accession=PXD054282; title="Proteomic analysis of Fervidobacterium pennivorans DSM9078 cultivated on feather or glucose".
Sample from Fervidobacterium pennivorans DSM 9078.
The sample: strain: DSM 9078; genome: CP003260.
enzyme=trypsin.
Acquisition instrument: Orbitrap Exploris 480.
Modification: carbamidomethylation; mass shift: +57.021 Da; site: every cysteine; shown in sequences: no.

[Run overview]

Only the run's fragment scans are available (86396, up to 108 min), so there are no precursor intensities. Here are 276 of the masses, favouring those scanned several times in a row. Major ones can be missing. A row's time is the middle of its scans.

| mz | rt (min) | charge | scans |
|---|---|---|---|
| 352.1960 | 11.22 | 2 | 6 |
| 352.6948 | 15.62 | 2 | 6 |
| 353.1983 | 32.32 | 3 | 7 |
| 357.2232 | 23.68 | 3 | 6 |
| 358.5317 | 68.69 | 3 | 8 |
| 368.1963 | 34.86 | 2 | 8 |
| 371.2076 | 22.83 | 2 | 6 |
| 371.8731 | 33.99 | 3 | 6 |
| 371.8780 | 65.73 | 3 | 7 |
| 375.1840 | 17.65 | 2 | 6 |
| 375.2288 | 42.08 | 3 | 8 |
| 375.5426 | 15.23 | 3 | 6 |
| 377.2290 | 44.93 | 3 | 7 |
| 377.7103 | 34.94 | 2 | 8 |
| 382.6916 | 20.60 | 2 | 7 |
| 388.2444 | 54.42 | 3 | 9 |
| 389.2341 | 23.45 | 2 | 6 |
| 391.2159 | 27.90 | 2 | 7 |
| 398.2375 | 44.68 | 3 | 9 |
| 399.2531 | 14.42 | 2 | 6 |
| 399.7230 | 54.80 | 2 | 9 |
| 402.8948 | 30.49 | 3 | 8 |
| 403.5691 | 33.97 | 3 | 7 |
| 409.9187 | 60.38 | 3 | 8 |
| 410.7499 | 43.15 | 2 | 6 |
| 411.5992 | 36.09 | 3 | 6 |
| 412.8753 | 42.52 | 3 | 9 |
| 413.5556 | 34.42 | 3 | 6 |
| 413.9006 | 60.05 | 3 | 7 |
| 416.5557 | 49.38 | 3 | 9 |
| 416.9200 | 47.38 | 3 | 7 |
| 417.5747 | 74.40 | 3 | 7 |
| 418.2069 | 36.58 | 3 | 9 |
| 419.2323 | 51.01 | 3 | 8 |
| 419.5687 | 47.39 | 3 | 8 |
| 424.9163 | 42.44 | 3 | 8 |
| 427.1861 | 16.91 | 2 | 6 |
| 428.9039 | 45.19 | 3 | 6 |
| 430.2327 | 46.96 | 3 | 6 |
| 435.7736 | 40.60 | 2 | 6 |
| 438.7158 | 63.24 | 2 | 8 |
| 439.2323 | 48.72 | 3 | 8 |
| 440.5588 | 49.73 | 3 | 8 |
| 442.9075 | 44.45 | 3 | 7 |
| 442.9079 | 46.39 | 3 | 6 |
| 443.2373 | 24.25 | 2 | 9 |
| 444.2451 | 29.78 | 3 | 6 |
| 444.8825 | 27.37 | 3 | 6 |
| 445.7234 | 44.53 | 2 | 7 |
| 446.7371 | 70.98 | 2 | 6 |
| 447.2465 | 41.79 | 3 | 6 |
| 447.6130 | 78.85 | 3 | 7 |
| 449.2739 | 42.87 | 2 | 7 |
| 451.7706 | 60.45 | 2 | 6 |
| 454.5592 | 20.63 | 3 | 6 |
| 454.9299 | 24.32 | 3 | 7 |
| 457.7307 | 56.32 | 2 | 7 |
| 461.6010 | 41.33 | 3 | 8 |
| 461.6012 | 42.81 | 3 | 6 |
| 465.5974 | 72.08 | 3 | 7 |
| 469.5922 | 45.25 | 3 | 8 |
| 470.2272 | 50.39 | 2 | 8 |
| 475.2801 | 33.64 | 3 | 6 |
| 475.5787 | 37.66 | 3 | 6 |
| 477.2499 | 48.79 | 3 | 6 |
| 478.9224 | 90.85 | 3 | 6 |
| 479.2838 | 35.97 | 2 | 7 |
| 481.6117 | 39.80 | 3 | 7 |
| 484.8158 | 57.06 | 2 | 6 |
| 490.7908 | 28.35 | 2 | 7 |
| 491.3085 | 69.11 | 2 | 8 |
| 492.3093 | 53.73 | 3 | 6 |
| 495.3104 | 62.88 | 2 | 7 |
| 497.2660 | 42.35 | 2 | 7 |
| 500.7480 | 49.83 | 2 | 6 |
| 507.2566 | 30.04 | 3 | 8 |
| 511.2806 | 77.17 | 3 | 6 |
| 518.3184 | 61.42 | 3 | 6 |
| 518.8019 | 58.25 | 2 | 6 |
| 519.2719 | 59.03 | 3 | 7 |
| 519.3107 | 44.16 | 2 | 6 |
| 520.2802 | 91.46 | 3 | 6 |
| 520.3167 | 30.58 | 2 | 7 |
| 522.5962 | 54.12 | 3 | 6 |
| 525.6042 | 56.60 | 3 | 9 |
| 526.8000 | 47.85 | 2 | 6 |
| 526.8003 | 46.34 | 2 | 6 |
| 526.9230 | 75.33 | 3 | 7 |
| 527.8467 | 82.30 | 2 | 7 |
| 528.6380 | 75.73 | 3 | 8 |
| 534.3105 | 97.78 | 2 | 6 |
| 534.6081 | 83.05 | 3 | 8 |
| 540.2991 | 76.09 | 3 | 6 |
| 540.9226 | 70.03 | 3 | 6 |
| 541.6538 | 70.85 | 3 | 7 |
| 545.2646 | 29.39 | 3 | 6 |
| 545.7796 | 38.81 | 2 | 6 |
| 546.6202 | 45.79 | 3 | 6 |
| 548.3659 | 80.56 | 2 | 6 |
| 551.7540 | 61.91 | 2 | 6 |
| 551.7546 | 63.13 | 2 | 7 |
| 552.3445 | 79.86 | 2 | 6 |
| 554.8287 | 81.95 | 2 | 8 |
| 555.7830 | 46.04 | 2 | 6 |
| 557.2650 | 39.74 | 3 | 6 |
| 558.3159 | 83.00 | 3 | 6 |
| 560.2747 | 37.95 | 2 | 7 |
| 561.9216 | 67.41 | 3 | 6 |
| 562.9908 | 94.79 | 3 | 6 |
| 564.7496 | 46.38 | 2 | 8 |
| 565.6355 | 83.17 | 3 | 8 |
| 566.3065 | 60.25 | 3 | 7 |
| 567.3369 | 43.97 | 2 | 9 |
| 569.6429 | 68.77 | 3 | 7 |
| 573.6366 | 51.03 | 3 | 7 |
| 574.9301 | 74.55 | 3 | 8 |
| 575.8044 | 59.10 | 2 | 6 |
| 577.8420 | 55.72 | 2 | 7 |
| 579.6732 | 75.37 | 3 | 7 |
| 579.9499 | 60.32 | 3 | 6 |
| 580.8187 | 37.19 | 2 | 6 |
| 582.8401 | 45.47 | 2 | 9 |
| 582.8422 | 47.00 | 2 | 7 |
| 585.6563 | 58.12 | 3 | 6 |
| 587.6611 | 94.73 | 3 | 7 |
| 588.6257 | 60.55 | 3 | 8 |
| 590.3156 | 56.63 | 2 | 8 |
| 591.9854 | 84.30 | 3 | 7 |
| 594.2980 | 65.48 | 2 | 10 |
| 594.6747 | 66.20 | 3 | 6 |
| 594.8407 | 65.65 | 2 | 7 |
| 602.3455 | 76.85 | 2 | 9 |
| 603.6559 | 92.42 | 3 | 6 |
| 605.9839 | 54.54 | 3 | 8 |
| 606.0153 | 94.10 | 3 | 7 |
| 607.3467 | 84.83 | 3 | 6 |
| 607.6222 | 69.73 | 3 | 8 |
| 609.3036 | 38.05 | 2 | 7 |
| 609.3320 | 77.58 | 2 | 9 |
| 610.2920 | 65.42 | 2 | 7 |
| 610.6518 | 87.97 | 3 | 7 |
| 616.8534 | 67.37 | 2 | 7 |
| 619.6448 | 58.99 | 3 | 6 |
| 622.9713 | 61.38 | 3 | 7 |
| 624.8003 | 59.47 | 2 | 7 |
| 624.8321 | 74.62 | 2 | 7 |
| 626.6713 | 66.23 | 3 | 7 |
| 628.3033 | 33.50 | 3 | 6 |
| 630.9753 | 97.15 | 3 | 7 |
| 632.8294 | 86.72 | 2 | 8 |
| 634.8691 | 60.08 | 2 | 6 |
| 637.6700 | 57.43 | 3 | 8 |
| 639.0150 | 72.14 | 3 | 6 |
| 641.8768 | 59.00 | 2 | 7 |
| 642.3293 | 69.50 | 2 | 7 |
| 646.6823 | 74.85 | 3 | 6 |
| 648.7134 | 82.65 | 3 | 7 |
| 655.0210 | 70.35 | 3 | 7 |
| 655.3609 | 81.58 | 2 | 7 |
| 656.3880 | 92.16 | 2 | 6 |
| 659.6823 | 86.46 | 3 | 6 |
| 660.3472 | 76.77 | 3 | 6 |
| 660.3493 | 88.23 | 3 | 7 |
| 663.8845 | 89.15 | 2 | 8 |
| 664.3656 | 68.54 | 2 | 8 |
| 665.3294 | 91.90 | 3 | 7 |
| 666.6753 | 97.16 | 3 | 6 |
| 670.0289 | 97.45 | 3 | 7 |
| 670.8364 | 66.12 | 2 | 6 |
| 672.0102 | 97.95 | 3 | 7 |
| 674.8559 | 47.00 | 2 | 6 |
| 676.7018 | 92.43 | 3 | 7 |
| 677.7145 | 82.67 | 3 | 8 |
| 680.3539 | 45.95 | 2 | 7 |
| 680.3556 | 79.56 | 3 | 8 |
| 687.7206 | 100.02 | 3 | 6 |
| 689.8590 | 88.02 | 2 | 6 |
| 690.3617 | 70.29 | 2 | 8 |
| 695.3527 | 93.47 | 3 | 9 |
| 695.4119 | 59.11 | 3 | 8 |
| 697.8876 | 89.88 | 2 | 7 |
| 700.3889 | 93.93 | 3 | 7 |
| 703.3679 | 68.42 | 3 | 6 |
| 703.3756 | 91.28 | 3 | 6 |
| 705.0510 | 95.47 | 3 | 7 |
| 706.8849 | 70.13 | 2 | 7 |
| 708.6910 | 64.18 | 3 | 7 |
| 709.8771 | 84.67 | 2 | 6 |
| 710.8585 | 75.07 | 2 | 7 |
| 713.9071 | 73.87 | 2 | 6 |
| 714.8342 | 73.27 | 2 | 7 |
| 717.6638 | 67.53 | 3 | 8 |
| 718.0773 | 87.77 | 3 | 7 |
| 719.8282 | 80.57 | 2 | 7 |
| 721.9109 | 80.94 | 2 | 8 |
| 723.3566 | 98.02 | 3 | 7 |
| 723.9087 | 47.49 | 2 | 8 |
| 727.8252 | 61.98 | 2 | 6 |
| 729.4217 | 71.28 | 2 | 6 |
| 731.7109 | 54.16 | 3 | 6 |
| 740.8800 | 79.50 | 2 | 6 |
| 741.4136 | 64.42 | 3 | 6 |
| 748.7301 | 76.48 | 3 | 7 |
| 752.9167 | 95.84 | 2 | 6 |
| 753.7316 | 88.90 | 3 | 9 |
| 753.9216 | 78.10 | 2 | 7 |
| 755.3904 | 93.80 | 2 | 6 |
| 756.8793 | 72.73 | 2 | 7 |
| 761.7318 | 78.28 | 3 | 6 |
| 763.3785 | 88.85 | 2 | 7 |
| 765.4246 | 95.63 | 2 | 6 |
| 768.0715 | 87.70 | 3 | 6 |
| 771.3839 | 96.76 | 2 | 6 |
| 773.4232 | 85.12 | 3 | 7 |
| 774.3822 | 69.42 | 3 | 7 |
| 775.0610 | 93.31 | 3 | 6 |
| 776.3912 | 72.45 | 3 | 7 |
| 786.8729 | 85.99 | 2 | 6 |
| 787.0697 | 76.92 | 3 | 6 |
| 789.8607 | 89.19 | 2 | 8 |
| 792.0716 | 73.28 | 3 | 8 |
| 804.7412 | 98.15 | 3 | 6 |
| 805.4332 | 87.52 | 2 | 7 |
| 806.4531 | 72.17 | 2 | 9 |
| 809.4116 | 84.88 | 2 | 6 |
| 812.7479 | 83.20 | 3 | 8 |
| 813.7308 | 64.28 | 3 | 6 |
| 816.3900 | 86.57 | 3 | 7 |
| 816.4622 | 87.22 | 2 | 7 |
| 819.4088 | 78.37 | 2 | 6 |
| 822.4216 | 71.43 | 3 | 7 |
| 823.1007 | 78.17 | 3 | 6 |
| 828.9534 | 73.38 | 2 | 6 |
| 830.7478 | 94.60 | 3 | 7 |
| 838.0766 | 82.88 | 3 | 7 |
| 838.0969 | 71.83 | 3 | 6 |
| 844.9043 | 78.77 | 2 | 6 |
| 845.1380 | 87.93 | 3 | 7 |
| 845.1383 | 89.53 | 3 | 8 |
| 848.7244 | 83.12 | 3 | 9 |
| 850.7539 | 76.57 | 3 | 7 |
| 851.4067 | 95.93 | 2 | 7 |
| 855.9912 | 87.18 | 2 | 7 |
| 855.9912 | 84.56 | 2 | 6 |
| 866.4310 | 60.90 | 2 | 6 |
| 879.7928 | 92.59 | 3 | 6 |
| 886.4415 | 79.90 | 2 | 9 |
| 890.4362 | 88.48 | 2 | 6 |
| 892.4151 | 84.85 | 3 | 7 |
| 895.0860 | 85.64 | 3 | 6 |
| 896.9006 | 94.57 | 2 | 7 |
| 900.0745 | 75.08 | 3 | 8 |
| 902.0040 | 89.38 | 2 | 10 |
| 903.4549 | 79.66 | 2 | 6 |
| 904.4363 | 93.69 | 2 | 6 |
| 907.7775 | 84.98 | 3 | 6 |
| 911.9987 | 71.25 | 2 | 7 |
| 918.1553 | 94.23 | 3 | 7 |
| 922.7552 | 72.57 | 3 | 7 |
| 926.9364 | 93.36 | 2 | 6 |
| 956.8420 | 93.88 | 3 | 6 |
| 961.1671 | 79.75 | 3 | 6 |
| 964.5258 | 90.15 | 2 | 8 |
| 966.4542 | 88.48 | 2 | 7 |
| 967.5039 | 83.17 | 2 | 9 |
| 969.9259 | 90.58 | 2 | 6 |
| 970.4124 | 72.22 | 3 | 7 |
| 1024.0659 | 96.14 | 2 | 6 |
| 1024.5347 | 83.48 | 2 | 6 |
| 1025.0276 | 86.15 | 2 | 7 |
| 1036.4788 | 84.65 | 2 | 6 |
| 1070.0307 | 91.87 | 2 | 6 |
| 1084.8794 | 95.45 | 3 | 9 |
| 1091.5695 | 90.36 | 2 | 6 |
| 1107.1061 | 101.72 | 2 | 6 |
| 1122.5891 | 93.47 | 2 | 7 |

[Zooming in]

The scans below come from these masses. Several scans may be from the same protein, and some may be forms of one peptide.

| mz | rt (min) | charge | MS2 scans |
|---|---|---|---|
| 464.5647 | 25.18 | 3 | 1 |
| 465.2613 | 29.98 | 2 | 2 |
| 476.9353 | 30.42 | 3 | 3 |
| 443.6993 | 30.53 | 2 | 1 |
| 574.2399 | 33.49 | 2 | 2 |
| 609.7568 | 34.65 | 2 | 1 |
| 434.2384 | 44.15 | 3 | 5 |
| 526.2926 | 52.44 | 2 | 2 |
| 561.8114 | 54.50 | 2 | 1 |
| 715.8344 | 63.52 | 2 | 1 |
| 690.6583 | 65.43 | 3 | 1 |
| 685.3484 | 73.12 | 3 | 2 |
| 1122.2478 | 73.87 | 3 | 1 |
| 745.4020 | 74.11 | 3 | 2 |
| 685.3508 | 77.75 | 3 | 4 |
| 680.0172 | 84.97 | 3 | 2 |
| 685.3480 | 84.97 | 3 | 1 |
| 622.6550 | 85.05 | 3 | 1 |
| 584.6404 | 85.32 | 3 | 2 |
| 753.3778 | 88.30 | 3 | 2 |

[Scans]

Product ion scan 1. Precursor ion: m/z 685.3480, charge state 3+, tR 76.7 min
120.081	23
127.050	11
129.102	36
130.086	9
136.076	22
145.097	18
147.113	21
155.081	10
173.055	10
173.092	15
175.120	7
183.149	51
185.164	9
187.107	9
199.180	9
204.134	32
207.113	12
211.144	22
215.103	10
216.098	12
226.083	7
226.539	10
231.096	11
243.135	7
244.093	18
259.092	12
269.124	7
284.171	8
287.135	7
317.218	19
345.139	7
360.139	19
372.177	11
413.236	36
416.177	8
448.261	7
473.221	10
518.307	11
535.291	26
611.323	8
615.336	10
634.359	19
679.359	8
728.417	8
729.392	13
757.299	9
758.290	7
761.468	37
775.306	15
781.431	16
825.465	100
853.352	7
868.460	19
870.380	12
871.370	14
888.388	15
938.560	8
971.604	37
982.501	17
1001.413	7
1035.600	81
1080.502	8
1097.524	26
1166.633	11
Match: ATNETEELMPLPIM[+15.9949]LAHK
Est. probability: 99%
Source protein: S-adenosylmethionine synthase (metK, H9UAG0)
Peak labels: 825.465 -> y7, 1035.600 -> y9, 183.149 -> internal PL-28, 761.468 -> y7-64, 971.604 -> y9-64, 413.236 -> y7^2+, 129.102 -> y1-18, 211.144 -> internal PL, 147.113 -> y1, 360.139 -> internal ETE, 244.093 -> internal NE, 145.097 -> a2, 775.306 -> b7, 888.388 -> b8, 173.092 -> b2, 871.370 -> b8-17, 216.098 -> internal TN, 870.380 -> b8-18, 259.092 -> internal EE, 231.096 -> internal ET, 518.307 -> y9^2+, 372.177 -> internal EEL, 1166.633 -> y10, 473.221 -> internal TEEL, 155.081 -> b2-18, 757.299 -> b7-18, 130.086 -> y1-17, 284.171 -> y2, 679.359 -> internal PIM[+15.9949]LAH, 416.177 -> b4, 728.417 -> y6, 345.139 -> internal TNE, 226.083 -> internal NE-18, 758.290 -> b7-17, 243.135 -> internal EL, 269.124 -> b3-18, 287.135 -> b3

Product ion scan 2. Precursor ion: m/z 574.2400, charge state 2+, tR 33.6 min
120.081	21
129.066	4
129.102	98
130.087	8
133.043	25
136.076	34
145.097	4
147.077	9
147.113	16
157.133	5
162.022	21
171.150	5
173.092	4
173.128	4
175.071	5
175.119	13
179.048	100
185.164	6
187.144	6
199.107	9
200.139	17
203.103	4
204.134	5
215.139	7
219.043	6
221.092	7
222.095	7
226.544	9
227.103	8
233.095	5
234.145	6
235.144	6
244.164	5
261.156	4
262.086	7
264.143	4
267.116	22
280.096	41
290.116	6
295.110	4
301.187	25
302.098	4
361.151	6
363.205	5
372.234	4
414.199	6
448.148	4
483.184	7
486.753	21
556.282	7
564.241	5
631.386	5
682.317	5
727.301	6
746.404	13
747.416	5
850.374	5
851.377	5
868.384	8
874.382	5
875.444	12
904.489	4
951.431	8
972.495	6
Match: AKYGFDGETC
Est. probability: 99%
Source protein: S-adenosylmethionine synthase (metK, H9UAG0)
Peak labels: 179.048 -> y1, 280.096 -> y2, 136.076 -> Y immonium, 133.043 -> C(cam) immonium, 120.081 -> F immonium, 200.139 -> b2, 868.384 -> b8, 262.086 -> y2-18, 483.184 -> internal YGFD, 363.205 -> b3, 851.377 -> b8-18 isotope, 850.374 -> b8-18, 682.317 -> b6, 448.148 -> y4-18, 302.098 -> internal DGE

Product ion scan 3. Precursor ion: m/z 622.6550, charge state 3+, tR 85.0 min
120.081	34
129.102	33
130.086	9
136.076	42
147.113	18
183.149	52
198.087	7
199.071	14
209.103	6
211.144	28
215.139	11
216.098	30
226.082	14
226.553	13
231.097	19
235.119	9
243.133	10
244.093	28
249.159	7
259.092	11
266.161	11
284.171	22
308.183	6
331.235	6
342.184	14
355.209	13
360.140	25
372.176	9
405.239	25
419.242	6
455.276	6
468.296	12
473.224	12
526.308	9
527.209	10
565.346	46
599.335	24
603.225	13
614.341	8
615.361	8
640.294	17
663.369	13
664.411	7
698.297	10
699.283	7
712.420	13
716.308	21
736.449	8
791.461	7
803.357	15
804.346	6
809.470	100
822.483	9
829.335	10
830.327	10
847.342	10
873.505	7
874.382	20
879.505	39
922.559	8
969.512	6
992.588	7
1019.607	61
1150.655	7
Match: NETEELMPLPIMLAHK
Est. probability: 99%
Source protein: S-adenosylmethionine synthase (metK, H9UAG0)
Peak labels: 809.470 -> y7, 1019.607 -> y9, 183.149 -> internal PL-28, 129.102 -> y1-18, 216.098 -> a2, 244.093 -> b2, 211.144 -> internal PL, 360.140 -> internal ETE, 405.239 -> y7^2+, 599.335 -> y5, 284.171 -> y2, 716.308 -> b6, 231.097 -> internal ET, 147.113 -> y1, 226.082 -> b2-18, 342.184 -> internal LMP, 712.420 -> y6, 663.369 -> internal PIMLAH, 603.225 -> b5, 355.209 -> y3, 473.224 -> internal TEEL, 468.296 -> y4, 266.161 -> y2-18, 259.092 -> internal EE, 215.139 -> internal EL-28, 829.335 -> b7-18, 847.342 -> b7, 243.133 -> internal EL, 830.327 -> b7-17, 698.297 -> b6-18, 526.308 -> internal PIMLA, 372.176 -> internal EEL, 130.086 -> y1-17, 922.559 -> y8, 1150.655 -> y10, 699.283 -> b6-17, 209.103 -> internal AH

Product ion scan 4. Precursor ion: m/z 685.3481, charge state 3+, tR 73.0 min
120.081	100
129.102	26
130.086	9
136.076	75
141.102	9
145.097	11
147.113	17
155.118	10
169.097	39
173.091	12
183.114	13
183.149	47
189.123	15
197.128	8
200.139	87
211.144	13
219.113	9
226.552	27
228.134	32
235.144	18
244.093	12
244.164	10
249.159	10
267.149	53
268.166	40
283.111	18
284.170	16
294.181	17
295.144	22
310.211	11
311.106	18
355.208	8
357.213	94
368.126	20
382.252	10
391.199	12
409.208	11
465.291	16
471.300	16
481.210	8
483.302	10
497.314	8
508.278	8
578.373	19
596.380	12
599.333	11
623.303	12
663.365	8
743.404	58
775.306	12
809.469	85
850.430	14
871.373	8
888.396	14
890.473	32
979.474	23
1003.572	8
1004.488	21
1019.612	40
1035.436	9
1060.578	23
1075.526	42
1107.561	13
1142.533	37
The same precursor as scan 1, but 4 min earlier. A modification may sit on another residue here, which would move the fragments between the two sites. Recurring here: scan 1's b2, b7, b8, y1 and y2.
Match: ATNETEELM[+15.9949]PLPIMLAHK
Est. probability: 99%
Source protein: S-adenosylmethionine synthase (metK, H9UAG0)
Peak labels: 809.469 -> y7, 267.149 -> y2-17, 1019.612 -> y9, 129.102 -> y1-18, 147.113 -> y1, 284.170 -> y2, 888.396 -> b8, 173.091 -> b2, 775.306 -> b7, 145.097 -> a2, 599.333 -> y5, 1035.436 -> b9, 130.086 -> y1-17, 355.208 -> y3, 871.373 -> b8-17

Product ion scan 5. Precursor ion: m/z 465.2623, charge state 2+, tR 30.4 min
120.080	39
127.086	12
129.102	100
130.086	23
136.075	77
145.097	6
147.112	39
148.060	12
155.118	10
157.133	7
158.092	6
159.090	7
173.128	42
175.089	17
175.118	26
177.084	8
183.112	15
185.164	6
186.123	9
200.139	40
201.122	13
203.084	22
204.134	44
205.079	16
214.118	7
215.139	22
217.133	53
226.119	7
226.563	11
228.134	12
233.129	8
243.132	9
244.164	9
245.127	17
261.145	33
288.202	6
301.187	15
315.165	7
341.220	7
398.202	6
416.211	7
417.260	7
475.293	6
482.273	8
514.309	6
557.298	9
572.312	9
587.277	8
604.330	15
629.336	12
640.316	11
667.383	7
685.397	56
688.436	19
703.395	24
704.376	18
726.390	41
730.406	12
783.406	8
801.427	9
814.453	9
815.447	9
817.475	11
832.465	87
Match: PFLRPDGK
Est. probability: 99%
Source protein: S-adenosylmethionine synthase (metK, H9UAG0)
Peak labels: 129.102 -> y1-18, 832.465 -> y7, 685.397 -> y6, 217.133 -> a2, 204.134 -> y2, 726.390 -> b6, 120.080 -> F immonium, 147.112 -> y1, 130.086 -> y1-17, 245.127 -> b2, 814.453 -> y7-18, 186.123 -> y2-18, 572.312 -> y5, 482.273 -> internal LRPD, 783.406 -> b7, 416.211 -> y4, 417.260 -> internal FLR, 667.383 -> y6-18, 398.202 -> y4-18, 514.309 -> b4

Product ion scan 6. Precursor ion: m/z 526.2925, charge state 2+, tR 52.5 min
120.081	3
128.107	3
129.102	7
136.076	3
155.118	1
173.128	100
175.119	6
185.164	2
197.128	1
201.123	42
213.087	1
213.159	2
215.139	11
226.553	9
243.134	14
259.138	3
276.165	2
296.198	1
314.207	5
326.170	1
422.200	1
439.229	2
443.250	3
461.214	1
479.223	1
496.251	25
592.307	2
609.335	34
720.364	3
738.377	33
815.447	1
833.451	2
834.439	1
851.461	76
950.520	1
Match: TVLEIGYTR
Est. probability: 99%
Source protein: S-adenosylmethionine synthase (metK, H9UAG0)
Peak labels: 173.128 -> a2, 851.461 -> y7, 201.123 -> b2, 609.335 -> y5, 738.377 -> y6, 496.251 -> y4, 243.134 -> internal LE, 215.139 -> internal LE-28, 175.119 -> y1, 314.207 -> b3, 443.250 -> b4, 259.138 -> y2-17, 720.364 -> y6-18, 136.076 -> Y immonium, 439.229 -> y3, 185.164 -> internal VL-28, 592.307 -> y5-17, 213.159 -> internal VL, 276.165 -> y2, 833.451 -> y7-18, 422.200 -> y3-17, 950.520 -> y8, 834.439 -> y7-17, 479.223 -> y4-17, 296.198 -> b3-18

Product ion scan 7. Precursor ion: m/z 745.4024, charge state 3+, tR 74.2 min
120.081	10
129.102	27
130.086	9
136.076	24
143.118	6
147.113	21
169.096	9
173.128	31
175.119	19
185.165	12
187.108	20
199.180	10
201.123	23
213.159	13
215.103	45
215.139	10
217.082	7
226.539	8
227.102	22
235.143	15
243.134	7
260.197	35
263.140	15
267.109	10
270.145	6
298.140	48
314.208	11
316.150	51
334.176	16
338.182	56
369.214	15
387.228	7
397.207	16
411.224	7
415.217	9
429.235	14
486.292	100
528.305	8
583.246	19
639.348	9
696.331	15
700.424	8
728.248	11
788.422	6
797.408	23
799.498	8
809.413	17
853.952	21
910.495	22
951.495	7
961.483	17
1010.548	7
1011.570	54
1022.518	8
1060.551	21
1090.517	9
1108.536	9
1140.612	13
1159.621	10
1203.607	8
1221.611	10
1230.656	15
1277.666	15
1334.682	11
Match: VDTVLISTQHEPDVTIPEIK
Est. probability: 99%
Source protein: S-adenosylmethionine synthase (metK, H9UAG0)
Peak labels: 486.292 -> y4, 1011.570 -> y9, 316.150 -> b3, 298.140 -> b3-18, 215.103 -> b2, 260.197 -> y2, 173.128 -> internal TV-28, 129.102 -> y1-18, 797.408 -> y14^2+, 201.123 -> internal TV, 227.102 -> internal EP, 910.495 -> y16^2+, 147.113 -> y1, 853.952 -> y15^2+, 187.108 -> a2, 809.413 -> b15-18^2+, 397.207 -> b4-18, 1277.666 -> y11, 429.235 -> internal DTVL, 1140.612 -> y10, 213.159 -> internal VL, 185.165 -> internal VL-28, 314.208 -> internal TVL, 215.139 -> internal TI, 267.109 -> internal HE, 130.086 -> y1-17, 415.217 -> b4, 639.348 -> y11^2+, 700.424 -> y6, 528.305 -> b5, 799.498 -> y7, 243.134 -> internal EI, 1010.548 -> y18^2+, 217.082 -> internal DT

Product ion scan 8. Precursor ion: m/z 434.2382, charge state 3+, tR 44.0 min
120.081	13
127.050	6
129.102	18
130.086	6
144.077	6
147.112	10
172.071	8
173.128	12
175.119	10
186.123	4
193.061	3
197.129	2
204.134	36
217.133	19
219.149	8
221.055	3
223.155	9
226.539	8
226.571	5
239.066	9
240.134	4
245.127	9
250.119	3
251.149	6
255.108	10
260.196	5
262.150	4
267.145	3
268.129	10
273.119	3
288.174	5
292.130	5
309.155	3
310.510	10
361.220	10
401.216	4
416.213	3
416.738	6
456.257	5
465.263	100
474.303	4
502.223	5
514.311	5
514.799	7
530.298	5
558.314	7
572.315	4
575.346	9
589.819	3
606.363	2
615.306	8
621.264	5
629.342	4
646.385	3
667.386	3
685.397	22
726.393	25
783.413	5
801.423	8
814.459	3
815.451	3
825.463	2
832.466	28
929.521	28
Relative to scan 5, this peptide measures about 371.18 Da heavier. Recurring here: scan 5's y1, y2, y4, y5, y6 and y7.
Match: NGTVPFLRPDGK
Est. probability: 99%
Source protein: S-adenosylmethionine synthase (metK, H9UAG0)
Peak labels: 465.263 -> y8^2+, 204.134 -> y2, 832.466 -> y7, 929.521 -> y8, 726.393 -> internal PFLRPD, 685.397 -> y6, 129.102 -> y1-18, 120.081 -> F immonium, 147.112 -> y1, 255.108 -> b3-18, 245.127 -> a3, 172.071 -> b2, 514.799 -> y9^2+, 144.077 -> a2, 130.086 -> y1-17, 416.738 -> y7^2+, 514.311 -> internal PFLR, 456.257 -> y8-18^2+, 186.123 -> y2-18, 572.315 -> y5, 667.386 -> y6-18, 416.213 -> y4, 273.119 -> b3, 814.459 -> y7-18, 197.129 -> internal VP

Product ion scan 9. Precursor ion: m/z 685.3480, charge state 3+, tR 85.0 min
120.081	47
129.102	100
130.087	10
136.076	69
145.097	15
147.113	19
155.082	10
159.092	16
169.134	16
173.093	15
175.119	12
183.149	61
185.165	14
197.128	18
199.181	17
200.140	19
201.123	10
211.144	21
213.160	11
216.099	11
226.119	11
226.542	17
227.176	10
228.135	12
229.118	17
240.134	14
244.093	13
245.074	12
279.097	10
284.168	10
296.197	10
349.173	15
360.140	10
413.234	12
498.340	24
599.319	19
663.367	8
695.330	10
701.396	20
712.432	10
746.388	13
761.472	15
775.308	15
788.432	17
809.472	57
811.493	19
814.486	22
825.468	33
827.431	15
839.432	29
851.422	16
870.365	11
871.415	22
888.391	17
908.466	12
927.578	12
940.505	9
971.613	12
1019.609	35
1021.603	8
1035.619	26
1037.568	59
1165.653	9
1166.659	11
Same precursor as scan 1, but 8 min later. A modification may sit on another residue here, which would move the fragments between the two sites. The peaks in common include that scan's b2, b7, b8, y1, y2 and y10.
Match: ATNETEELM[+15.9949]PLPIMLAHK
Est. probability: 70%
Next best: ATNETEELMPLPIM[+15.9949]LAHK, 15%
Localization is not certain.
Source protein: S-adenosylmethionine synthase (metK, H9UAG0)
Peak labels (first sequence): 129.102 -> y1-18, 809.472 -> y7, 1019.609 -> y9, 147.113 -> y1, 888.391 -> b8, 145.097 -> a2, 775.308 -> b7, 173.093 -> b2, 1166.659 -> y10, 284.168 -> y2, 130.087 -> y1-17, 155.082 -> b2-18

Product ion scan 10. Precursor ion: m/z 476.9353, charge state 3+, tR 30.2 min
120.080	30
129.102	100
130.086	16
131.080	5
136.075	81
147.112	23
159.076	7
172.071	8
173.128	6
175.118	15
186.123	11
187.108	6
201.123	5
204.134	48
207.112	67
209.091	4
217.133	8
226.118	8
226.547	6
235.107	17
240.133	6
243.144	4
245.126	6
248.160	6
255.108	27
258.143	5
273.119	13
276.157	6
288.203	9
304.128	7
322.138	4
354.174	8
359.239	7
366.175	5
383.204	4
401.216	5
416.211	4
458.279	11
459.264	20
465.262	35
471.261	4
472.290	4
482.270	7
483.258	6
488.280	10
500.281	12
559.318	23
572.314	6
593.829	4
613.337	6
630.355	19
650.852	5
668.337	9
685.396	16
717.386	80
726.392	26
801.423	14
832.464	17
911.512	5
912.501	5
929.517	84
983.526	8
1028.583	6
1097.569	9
Relative to scan 8, the neutral mass is about 128.09 Da heavier. Shared peaks include that scan's y1, y2, y4, y5, y6, y7, y8 and y8^2+. Moved by the same mass: that scan's b3 to 401.216 (b4 here).
Match: KNGTVPFLRPDGK
Est. probability: 99%
Source protein: S-adenosylmethionine synthase (metK, H9UAG0)
Peak labels: 129.102 -> y1-18, 929.517 -> y8, 204.134 -> y2, 465.262 -> y8^2+, 120.080 -> F immonium, 255.108 -> internal NGT-18, 726.392 -> b7-18, 147.112 -> y1, 832.464 -> y7, 685.396 -> y6, 130.086 -> y1-17, 273.119 -> internal NGT, 500.281 -> b5, 186.123 -> y2-18, 226.118 -> b2-17, 482.270 -> b5-18, 240.133 -> internal GTV-18, 1028.583 -> y9, 572.314 -> y5, 613.337 -> b11^2+, 187.108 -> y2-17, 483.258 -> b5-17, 401.216 -> b4, 650.852 -> y12^2+, 258.143 -> internal GTV, 911.512 -> y8-18, 593.829 -> y11^2+, 416.211 -> y4, 471.261 -> precursor-17^3+, 383.204 -> b4-18, 472.290 -> a5, 243.144 -> b2

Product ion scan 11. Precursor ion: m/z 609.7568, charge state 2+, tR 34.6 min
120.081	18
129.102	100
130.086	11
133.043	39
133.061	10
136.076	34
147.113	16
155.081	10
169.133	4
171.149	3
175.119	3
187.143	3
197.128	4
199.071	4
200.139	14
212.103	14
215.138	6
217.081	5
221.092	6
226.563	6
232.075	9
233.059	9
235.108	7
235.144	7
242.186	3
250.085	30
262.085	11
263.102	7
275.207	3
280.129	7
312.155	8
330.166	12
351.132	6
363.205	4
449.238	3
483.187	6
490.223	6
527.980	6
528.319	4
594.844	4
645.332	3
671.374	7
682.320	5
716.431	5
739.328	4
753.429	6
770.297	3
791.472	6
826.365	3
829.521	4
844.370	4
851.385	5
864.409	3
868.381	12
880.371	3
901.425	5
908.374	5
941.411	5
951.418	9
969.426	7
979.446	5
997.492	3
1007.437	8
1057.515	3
Relative to scan 2, the neutral mass is about 71.03 Da heavier. Recurring here: scan 2's b2, b3, b6 and b8. Moved by the same mass: that scan's y1 to 250.085 (y2 here), y2 to 351.132 (y3 here).
Match: AKYGFDGETCA
Est. probability: 99%
Source protein: S-adenosylmethionine synthase (metK, H9UAG0)
Peak labels: 133.043 -> C(cam) immonium, 136.076 -> Y immonium, 250.085 -> y2, 120.081 -> F immonium, 200.139 -> b2, 868.381 -> b8, 951.418 -> b9-18, 232.075 -> y2-18, 969.426 -> b9, 351.132 -> y3, 483.187 -> internal YGFD, 682.320 -> b6, 363.205 -> b3, 739.328 -> b7

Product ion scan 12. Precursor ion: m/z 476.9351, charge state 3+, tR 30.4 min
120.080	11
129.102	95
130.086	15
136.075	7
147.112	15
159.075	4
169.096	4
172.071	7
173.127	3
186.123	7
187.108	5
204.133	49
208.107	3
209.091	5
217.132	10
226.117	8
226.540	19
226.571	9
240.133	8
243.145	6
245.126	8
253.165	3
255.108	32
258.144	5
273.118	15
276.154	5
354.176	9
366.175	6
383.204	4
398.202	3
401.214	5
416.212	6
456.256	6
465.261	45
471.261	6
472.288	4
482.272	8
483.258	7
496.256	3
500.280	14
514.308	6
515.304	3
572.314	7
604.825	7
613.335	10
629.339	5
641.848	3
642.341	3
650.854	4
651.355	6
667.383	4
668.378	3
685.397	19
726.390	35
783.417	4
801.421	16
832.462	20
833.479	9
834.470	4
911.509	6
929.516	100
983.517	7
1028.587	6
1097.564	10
The same precursor as scan 10 and at about the same time. The peaks in common include that scan's y4, y5, y6, y7, y8, y8^2+, y9 and y12^2+.
Match: KNGTVPFLRPDGK
Est. probability: 99%
Source protein: S-adenosylmethionine synthase (metK, H9UAG0)
Peak labels: 929.516 -> y8, 129.102 -> y1-18, 204.133 -> y2, 465.261 -> y8^2+, 726.390 -> b7-18, 255.108 -> internal NGT-18, 832.462 -> y7, 685.397 -> y6, 130.086 -> y1-17, 147.112 -> y1, 273.118 -> internal NGT, 500.280 -> b5, 120.080 -> F immonium, 217.132 -> internal PF-28, 613.335 -> b11^2+, 245.126 -> internal PF, 226.117 -> b2-17, 482.272 -> b5-18, 240.133 -> internal GTV-18, 186.123 -> y2-18, 604.825 -> b11-17^2+, 483.258 -> b5-17, 172.071 -> internal NG, 572.314 -> y5, 471.261 -> precursor-17^3+, 416.212 -> y4, 1028.587 -> y9, 911.509 -> y8-18, 243.145 -> b2, 456.256 -> y8-18^2+, 514.308 -> internal PFLR, 651.355 -> y12^2+ isotope, 258.144 -> internal GTV, 401.214 -> b4, 187.108 -> y2-17, 667.383 -> y6-18, 650.854 -> y12^2+, 472.288 -> a5, 383.204 -> b4-18, 159.075 -> internal GT, 642.341 -> y12-17^2+, 398.202 -> y4-18, 641.848 -> b12^2+

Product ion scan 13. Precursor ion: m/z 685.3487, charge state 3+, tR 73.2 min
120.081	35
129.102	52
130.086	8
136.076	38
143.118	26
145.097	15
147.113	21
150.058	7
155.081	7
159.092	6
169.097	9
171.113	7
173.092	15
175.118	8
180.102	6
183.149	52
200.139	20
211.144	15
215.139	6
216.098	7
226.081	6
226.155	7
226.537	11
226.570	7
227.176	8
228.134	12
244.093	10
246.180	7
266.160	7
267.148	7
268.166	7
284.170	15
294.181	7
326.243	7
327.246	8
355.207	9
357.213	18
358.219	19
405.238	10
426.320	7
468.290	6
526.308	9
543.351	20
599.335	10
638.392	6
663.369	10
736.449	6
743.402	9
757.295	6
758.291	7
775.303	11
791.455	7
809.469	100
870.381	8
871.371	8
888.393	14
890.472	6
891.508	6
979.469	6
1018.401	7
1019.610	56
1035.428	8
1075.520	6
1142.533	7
The same precursor as scan 4 and at about the same time. Recurring here: scan 4's b8, b9, y1, y2, y3, y5, y7 and y9.
Match: ATNETEELM[+15.9949]PLPIMLAHK
Est. probability: 99%
Source protein: S-adenosylmethionine synthase (metK, H9UAG0)
Peak labels: 809.469 -> y7, 1019.610 -> y9, 129.102 -> y1-18, 147.113 -> y1, 284.170 -> y2, 173.092 -> b2, 145.097 -> a2, 888.393 -> b8, 775.303 -> b7, 599.335 -> y5, 405.238 -> y7^2+, 526.308 -> internal PIMLA, 355.207 -> y3, 871.371 -> b8-17, 870.381 -> b8-18, 1035.428 -> b9, 130.086 -> y1-17, 1018.401 -> b9-17, 267.148 -> y2-17, 155.081 -> b2-18, 266.160 -> y2-18, 758.291 -> b7-17, 468.290 -> y4, 757.295 -> b7-18

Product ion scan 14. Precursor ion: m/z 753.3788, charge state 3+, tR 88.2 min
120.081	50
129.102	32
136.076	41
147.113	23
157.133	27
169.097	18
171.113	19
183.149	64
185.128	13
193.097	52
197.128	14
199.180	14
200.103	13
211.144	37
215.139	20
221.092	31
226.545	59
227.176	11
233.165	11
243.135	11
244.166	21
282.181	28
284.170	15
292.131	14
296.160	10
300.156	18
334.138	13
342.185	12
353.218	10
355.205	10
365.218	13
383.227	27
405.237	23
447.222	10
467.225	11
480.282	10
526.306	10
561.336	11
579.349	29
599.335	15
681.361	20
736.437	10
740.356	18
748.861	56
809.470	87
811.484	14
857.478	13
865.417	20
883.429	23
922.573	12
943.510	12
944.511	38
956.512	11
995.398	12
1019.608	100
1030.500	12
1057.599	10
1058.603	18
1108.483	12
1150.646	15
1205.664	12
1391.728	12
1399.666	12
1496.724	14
Compared with scan 3, the neutral mass is about 392.17 Da heavier. The peaks in common include that scan's y2, y3, y5, y7, y7^2+, y8, y9 and y10. Shifted by that mass: that scan's b5 to 995.398 (b9 here), b6 to 1108.483 (b10 here).
Match: GYATNETEELMPLPIMLAHK
Est. probability: 99%
Source protein: S-adenosylmethionine synthase (metK, H9UAG0)
Peak labels: 1019.608 -> y9, 809.470 -> y7, 193.097 -> a2, 136.076 -> Y immonium, 129.102 -> y1-18, 221.092 -> b2, 405.237 -> y7^2+, 147.113 -> y1, 1150.646 -> y10, 599.335 -> y5, 284.170 -> y2, 292.131 -> b3, 922.573 -> y8, 995.398 -> b9, 1108.483 -> b10, 342.185 -> internal LMP, 526.306 -> internal PIMLA, 355.205 -> y3

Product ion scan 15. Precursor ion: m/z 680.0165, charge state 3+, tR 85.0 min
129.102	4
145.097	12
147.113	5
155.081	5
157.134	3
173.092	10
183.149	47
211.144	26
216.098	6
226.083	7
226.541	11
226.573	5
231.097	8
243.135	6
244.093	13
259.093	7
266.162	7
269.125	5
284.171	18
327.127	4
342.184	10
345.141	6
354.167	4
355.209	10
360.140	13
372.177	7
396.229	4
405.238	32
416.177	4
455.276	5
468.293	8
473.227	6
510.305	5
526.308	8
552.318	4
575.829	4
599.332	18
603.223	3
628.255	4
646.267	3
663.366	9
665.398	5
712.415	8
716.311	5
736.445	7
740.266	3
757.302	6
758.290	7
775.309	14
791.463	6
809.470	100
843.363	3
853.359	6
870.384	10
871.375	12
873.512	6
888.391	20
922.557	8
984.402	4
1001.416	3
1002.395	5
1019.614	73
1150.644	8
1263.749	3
Against scan 1, this peptide measures about 15.99 Da lighter. Shared peaks include scan 1's b2, b4, b7, b8, y1 and y2. Moved by the same mass, divided by the ion's charge: scan 1's y6 to 712.415, y7 to 809.470, y7^2+ to 405.238, y9 to 1019.614, y9^2+ to 510.305.
Match: ATNETEELMPLPIMLAHK
Est. probability: 99%
Source protein: S-adenosylmethionine synthase (metK, H9UAG0)
Peak labels: 809.470 -> y7, 1019.614 -> y9, 183.149 -> internal PL-28, 405.238 -> y7^2+, 211.144 -> internal PL, 888.391 -> b8, 599.332 -> y5, 284.171 -> y2, 775.309 -> b7, 244.093 -> internal NE, 360.140 -> internal ETE, 145.097 -> a2, 871.375 -> b8-17, 870.384 -> b8-18, 355.209 -> y3, 342.184 -> internal LMP, 173.092 -> b2, 663.366 -> internal PIMLAH, 1150.644 -> y10, 922.557 -> y8, 468.293 -> y4, 526.308 -> internal PIMLA, 231.097 -> internal ET, 712.415 -> y6, 372.177 -> internal EEL, 266.162 -> y2-18, 259.093 -> internal EE, 226.083 -> internal NE-18, 758.290 -> b7-17, 345.141 -> internal TNE, 473.227 -> internal TEEL, 216.098 -> internal TN, 757.302 -> b7-18, 243.135 -> internal EL, 510.305 -> y9^2+, 147.113 -> y1, 269.125 -> b3-18, 155.081 -> b2-18, 416.177 -> b4, 129.102 -> y1-18, 575.829 -> y10^2+, 327.127 -> internal TNE-18, 552.318 -> internal PLPIM, 628.255 -> b6-18, 354.167 -> internal EEL-18, 646.267 -> b6, 1001.416 -> b9-18

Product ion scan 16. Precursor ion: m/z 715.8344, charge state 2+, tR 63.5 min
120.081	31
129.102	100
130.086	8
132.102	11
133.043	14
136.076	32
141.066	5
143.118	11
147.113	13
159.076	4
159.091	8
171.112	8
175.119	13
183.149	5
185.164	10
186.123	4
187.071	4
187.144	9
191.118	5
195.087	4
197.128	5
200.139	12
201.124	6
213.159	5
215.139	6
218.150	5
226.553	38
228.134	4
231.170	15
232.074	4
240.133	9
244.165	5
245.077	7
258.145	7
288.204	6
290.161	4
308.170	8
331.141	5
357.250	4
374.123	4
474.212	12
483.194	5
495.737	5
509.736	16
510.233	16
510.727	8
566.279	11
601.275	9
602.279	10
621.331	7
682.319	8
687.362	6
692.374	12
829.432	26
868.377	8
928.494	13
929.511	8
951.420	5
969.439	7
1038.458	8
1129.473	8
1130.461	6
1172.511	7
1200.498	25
Compared with scan 11, the neutral mass is about 212.16 Da heavier. Recurring here: scan 11's b2, b6, b8 and b9.
Match: AKYGFDGETCAVL
Est. probability: 99%
Source protein: S-adenosylmethionine synthase (metK, H9UAG0)
Peak labels: 136.076 -> Y immonium, 120.081 -> F immonium, 1200.498 -> b11, 231.170 -> y2, 133.043 -> C(cam) immonium, 200.139 -> b2, 132.102 -> y1, 868.377 -> b8, 682.319 -> b6, 1129.473 -> b10, 1172.511 -> a11, 969.439 -> b9, 331.141 -> internal CAV, 951.420 -> b9-18, 213.159 -> y2-18

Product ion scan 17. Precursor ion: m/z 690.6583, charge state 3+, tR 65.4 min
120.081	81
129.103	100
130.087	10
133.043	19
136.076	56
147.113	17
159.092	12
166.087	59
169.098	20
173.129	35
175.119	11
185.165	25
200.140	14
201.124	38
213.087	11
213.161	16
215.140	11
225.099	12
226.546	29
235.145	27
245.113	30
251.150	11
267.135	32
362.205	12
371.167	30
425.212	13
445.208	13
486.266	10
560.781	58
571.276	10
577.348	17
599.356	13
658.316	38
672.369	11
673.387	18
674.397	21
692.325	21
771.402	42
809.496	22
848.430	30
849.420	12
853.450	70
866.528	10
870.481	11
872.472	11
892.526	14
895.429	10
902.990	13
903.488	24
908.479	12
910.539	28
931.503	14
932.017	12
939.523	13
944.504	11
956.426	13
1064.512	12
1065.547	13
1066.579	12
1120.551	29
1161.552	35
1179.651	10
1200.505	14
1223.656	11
Against scan 16, this peptide measures about 639.30 Da heavier. The peaks in common include scan 16's b2 and b11. Moved by the same mass: scan 16's y1 to 771.402 (y7 here), y2 to 870.481 (y8 here).
Match: AKYGFDGETCAVLSSIHSQ
Est. probability: 90%
Source protein: S-adenosylmethionine synthase (metK, H9UAG0)
Peak labels: 120.081 -> F immonium, 853.450 -> y8-17, 136.076 -> Y immonium, 771.402 -> y7, 658.316 -> y6, 371.167 -> y3, 133.043 -> C(cam) immonium, 1200.505 -> b11, 200.140 -> b2, 870.481 -> y8, 571.276 -> y5

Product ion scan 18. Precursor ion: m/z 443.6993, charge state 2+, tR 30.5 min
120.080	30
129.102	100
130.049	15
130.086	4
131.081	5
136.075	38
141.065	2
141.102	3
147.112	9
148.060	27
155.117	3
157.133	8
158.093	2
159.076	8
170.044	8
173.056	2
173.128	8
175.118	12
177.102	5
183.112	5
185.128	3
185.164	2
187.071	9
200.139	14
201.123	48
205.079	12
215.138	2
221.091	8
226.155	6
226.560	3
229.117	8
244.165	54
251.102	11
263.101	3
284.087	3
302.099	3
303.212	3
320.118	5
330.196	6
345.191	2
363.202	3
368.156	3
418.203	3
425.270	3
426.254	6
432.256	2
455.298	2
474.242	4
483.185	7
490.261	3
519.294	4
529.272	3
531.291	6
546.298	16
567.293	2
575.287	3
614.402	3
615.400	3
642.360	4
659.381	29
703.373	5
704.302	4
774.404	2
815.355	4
Match: AKYGFDGE
Est. probability: 99%
Source protein: S-adenosylmethionine synthase (metK, H9UAG0)
Peak labels: 136.075 -> Y immonium, 120.080 -> F immonium, 148.060 -> y1, 130.049 -> y1-18, 200.139 -> b2, 205.079 -> y2, 187.071 -> y2-18, 483.185 -> internal YGFD, 183.112 -> b2-17, 815.355 -> y7, 302.099 -> y3-18, 363.202 -> b3, 368.156 -> internal YGF, 567.293 -> b5, 345.191 -> b3-18

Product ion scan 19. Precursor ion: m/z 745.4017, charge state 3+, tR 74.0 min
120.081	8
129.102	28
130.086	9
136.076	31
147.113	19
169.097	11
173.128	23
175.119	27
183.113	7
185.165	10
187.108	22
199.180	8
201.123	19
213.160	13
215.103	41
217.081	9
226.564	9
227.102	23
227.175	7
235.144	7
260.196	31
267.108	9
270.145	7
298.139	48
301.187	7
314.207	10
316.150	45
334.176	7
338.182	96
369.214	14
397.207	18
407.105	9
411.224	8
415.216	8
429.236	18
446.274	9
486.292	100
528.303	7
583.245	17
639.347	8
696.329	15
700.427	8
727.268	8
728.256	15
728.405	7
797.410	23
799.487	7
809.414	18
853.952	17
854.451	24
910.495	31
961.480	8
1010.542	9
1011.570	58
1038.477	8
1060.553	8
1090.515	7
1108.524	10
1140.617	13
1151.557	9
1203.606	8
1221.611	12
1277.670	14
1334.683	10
Same precursor as scan 7 and at about the same time. Recurring here: scan 7's y9, y10, y11, y11^2+, y14^2+, y15^2+, y16^2+ and y18^2+.
Match: VDTVLISTQHEPDVTIPEIK
Est. probability: 99%
Source protein: S-adenosylmethionine synthase (metK, H9UAG0)
Peak labels: 486.292 -> y4, 1011.570 -> y9, 298.139 -> b3-18, 316.150 -> b3, 215.103 -> b2, 260.196 -> y2, 910.495 -> y16^2+, 129.102 -> y1-18, 854.451 -> y15^2+ isotope, 797.410 -> y14^2+, 227.102 -> internal EP, 173.128 -> internal TV-28, 187.108 -> a2, 147.113 -> y1, 201.123 -> internal TV, 397.207 -> b4-18, 809.414 -> b15-18^2+, 429.236 -> internal DTVL, 853.952 -> y15^2+, 1277.670 -> y11, 1140.617 -> y10, 213.160 -> internal VL, 314.207 -> internal TVL, 185.165 -> internal VL-28, 1010.542 -> y18^2+, 267.108 -> internal HE, 217.081 -> internal DT, 130.086 -> y1-17, 639.347 -> y11^2+, 415.216 -> b4, 199.180 -> internal LI-28, 700.427 -> y6, 799.487 -> y7, 183.113 -> internal TV-18, 227.175 -> internal LI, 528.303 -> b5

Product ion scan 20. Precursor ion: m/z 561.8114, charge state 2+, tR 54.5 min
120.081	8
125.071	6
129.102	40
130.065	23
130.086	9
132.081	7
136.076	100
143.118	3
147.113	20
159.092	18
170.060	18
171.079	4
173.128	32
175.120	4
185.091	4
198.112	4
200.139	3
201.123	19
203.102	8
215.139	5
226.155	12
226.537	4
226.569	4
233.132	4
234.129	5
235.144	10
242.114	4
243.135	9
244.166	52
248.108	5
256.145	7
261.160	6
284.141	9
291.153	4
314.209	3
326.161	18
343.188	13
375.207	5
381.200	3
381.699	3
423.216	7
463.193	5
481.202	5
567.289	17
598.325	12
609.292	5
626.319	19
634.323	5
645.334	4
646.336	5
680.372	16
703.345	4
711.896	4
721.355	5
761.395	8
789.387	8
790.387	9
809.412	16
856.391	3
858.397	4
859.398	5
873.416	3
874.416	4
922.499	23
Against scan 6, the neutral mass is about 71.04 Da heavier. Shared peaks include scan 6's b2 and b3. Shifted by that mass: that scan's y4 to 567.289 (y5 here), y5 to 680.372 (y6 here), y6 to 809.412 (y7 here), y7 to 922.499 (y8 here).
Match: TVLEIGYTRA
Est. probability: 65%
Source protein: S-adenosylmethionine synthase (metK, H9UAG0), if the peptide is right
Peak labels: 136.076 -> Y immonium, 173.128 -> a2, 922.499 -> y8, 201.123 -> b2, 567.289 -> y5, 680.372 -> y6, 809.412 -> y7, 314.209 -> b3

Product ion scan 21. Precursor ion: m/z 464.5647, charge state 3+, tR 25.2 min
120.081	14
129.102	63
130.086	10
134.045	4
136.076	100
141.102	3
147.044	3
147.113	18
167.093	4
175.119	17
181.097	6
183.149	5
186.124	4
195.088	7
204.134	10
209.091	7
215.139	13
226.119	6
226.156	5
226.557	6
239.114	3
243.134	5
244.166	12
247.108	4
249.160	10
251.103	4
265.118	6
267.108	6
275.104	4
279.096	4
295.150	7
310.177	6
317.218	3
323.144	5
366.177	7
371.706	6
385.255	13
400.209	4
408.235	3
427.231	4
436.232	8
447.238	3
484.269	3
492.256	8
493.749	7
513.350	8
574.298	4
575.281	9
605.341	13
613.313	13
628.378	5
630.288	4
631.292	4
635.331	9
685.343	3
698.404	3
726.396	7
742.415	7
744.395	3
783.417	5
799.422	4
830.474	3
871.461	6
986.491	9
Match: IEYDENDKPIR
Est. probability: 99%
Source protein: S-adenosylmethionine synthase (metK, H9UAG0)
Peak labels: 136.076 -> Y immonium, 175.119 -> y1, 385.255 -> y3, 215.139 -> a2, 986.491 -> y8, 575.281 -> y9^2+, 436.232 -> y7^2+, 513.350 -> y4, 742.415 -> y6, 493.749 -> y8^2+, 871.461 -> y7, 243.134 -> b2, 628.378 -> y5, 631.292 -> y10-17^2+, 427.231 -> y7-18^2+

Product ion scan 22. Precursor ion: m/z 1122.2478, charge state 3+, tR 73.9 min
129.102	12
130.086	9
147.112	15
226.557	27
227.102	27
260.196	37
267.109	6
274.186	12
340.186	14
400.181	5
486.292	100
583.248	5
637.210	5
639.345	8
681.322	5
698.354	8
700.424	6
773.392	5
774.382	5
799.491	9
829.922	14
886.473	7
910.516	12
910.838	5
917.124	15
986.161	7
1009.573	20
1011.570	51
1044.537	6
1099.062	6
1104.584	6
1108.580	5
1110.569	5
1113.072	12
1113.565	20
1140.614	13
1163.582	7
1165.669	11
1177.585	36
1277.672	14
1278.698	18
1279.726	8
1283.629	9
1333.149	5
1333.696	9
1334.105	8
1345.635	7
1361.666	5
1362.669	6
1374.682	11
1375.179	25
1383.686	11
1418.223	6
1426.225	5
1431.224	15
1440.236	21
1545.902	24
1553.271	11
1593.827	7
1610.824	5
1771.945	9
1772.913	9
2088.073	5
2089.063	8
Relative to scan 7, the neutral mass is about 1130.54 Da heavier. Shared peaks include that scan's y2, y4, y6, y7, y9, y10, y11 and y11^2+. Moved by the same mass: scan 7's b2 to 1345.635 (b11 here).
Match: YDENDKPIRVDTVLISTQHEPDVTIPEIK
Est. probability: 99%
Source protein: S-adenosylmethionine synthase (metK, H9UAG0)
Peak labels: 486.292 -> y4, 1011.570 -> y9, 260.196 -> y2, 1177.585 -> b20^2+, 227.102 -> internal EP, 1375.179 -> b24-17^2+, 1440.236 -> b25^2+, 1113.565 -> b19^2+ isotope, 147.112 -> y1, 1431.224 -> b25-18^2+, 1277.672 -> y11, 340.186 -> internal IPE, 829.922 -> b14^2+, 1140.614 -> y10, 1113.072 -> b19^2+, 129.102 -> y1-18, 1374.682 -> b24-18^2+, 1553.271 -> b27^2+, 1383.686 -> b24^2+, 1771.945 -> b15, 130.086 -> y1-17, 1283.629 -> b22^2+, 799.491 -> y7, 639.345 -> y11^2+, 2089.063 -> b18 isotope, 886.473 -> b15^2+, 1593.827 -> y14, 1345.635 -> b11, 700.424 -> y6, 1044.537 -> b18^2+, 267.109 -> internal HE, 1108.580 -> y20-18^2+, 773.392 -> b13^2+, 1333.149 -> b23^2+, 637.210 -> b5, 2088.073 -> b18

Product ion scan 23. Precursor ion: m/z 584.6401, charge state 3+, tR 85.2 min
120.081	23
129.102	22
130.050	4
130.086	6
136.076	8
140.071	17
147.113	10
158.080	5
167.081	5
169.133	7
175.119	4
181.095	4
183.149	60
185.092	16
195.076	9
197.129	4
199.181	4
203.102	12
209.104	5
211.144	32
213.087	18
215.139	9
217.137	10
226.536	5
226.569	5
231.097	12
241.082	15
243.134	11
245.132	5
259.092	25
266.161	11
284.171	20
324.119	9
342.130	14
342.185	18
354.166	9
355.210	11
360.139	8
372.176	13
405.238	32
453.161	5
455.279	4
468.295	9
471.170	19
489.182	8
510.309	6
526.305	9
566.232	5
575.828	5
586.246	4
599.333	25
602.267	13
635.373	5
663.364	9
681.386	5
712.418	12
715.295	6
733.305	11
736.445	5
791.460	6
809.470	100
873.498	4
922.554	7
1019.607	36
Relative to scan 3, the neutral mass is about 114.04 Da lighter. Recurring here: that scan's y3, y4, y5, y6, y7, y7^2+, y8 and y9. Shifted by that mass: that scan's b5 to 489.182 (b4 here), b6 to 602.267 (b5 here), b7 to 733.305 (b6 here).
Match: ETEELMPLPIMLAHK
Est. probability: 99%
Source protein: S-adenosylmethionine synthase (metK, H9UAG0)
Peak labels: 809.470 -> y7, 183.149 -> internal PL-28, 1019.607 -> y9, 405.238 -> y7^2+, 211.144 -> internal PL, 259.092 -> internal EE, 599.333 -> y5, 129.102 -> y1-18, 284.171 -> y2, 471.170 -> b4-18, 213.087 -> b2-18, 342.185 -> internal LMP, 241.082 -> internal EE-18, 342.130 -> b3-18, 602.267 -> b5, 372.176 -> internal EEL, 203.102 -> a2, 712.418 -> y6, 231.097 -> b2, 733.305 -> b6, 243.134 -> internal EL, 266.161 -> y2-18, 355.210 -> y3, 217.137 -> internal LM-28, 147.113 -> y1, 663.364 -> internal PIMLAH, 215.139 -> internal EL-28, 354.166 -> internal EEL-18, 468.295 -> y4, 526.305 -> internal PIMLA, 489.182 -> b4, 360.139 -> b3, 922.554 -> y8, 715.295 -> b6-18, 130.086 -> y1-17, 510.309 -> y9^2+, 575.828 -> y10^2+, 245.132 -> internal LM, 209.104 -> internal AH

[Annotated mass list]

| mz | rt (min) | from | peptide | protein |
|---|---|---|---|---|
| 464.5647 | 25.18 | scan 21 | IEYDENDKPIR | metK |
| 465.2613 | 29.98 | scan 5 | PFLRPDGK | metK |
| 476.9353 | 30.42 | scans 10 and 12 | KNGTVPFLRPDGK | metK |
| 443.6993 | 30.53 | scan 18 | AKYGFDGE | metK |
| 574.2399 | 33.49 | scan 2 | AKYGFDGETC | metK |
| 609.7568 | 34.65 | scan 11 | AKYGFDGETCA | metK |
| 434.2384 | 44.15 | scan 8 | NGTVPFLRPDGK | metK |
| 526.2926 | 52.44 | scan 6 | TVLEIGYTR | metK |
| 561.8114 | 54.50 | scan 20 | TVLEIGYTRA (uncertain) | metK, if the peptide is right |
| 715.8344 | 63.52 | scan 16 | AKYGFDGETCAVL | metK |
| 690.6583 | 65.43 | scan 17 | AKYGFDGETCAVLSSIHSQ | metK |
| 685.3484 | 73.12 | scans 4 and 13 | ATNETEELM[+15.9949]PLPIMLAHK | metK |
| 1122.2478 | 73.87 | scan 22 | YDENDKPIRVDTVLISTQHEPDVTIPEIK | metK |
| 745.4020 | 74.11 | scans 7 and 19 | VDTVLISTQHEPDVTIPEIK | metK |
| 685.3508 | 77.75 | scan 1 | ATNETEELMPLPIM[+15.9949]LAHK | metK |
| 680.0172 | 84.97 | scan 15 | ATNETEELMPLPIMLAHK | metK |
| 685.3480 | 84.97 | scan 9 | ATNETEELM[+15.9949]PLPIMLAHK (site uncertain) | metK |
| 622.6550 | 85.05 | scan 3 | NETEELMPLPIMLAHK | metK |
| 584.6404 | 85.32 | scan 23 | ETEELMPLPIMLAHK | metK |
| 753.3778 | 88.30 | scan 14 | GYATNETEELMPLPIMLAHK | metK |

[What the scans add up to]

- Scans 1, 2, 3, 4, 5, 6, 7, 8, 9, 10, 11, 12, 13, 14, 15, 16, 17, 18, 19, 21, 22 and 23: 16 peptides of S-adenosylmethionine synthase (metK, H9UAG0). These scans cover residues 71-98, 135-154, 164-176 and 181-211 of its 396 residues. Scan 20 may belong here too.